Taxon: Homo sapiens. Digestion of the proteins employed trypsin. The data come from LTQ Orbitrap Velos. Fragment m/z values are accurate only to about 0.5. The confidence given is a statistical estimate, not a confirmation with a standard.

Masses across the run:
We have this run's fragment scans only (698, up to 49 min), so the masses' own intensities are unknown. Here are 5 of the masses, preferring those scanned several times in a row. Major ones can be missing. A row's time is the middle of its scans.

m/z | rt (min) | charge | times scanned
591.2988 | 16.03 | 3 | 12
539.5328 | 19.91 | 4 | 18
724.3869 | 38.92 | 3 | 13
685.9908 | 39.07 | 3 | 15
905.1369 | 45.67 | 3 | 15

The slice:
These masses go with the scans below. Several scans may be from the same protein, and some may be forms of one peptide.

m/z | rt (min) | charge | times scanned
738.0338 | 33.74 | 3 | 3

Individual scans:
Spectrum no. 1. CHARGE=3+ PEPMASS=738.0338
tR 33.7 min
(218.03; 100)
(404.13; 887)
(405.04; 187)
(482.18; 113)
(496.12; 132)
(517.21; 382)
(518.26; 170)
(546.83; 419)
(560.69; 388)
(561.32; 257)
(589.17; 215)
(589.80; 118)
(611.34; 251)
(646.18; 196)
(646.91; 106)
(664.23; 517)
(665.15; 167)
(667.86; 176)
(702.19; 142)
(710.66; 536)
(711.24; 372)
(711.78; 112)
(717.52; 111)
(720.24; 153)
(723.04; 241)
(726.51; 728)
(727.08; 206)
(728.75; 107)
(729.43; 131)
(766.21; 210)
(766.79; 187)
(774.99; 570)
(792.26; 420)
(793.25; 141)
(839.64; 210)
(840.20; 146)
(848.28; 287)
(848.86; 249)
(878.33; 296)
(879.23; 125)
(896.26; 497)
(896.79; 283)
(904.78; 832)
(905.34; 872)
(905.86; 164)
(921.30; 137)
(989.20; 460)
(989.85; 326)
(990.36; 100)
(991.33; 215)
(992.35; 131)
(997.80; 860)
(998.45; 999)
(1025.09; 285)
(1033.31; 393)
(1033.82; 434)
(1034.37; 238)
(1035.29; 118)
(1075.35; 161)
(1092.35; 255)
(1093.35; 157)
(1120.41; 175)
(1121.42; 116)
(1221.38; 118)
Labelled peaks: y(2) (218.03), y(3) (404.13), y(3) isotope (405.04), b(15) 3+ (560.69), b(13) 2+ (727.08), b(16) 2+ (905.34), b(17)-H2O 2+ (989.20), b(17) 2+ (998.45), b(18) 2+ (1033.82)
Candidate sequences: {"TAEHHFTALPTDMKVEWAK": "55%", "LGEHNIDVLEGNEQFINAAK as its M+1 isotope": "20%"}
More than one sequence is compatible with the scan.

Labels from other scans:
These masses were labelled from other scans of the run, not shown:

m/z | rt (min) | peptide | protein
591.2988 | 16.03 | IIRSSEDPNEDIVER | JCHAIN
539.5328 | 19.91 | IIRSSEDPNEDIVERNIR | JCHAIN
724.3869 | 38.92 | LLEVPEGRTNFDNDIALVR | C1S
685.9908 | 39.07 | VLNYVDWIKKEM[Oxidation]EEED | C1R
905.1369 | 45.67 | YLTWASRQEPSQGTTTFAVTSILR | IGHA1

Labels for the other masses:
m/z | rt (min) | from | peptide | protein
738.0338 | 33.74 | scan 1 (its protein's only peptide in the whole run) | TAEHHFTALPTDMKVEWAK (uncertain) | NRAP, if the peptide is right (rests on one peptide)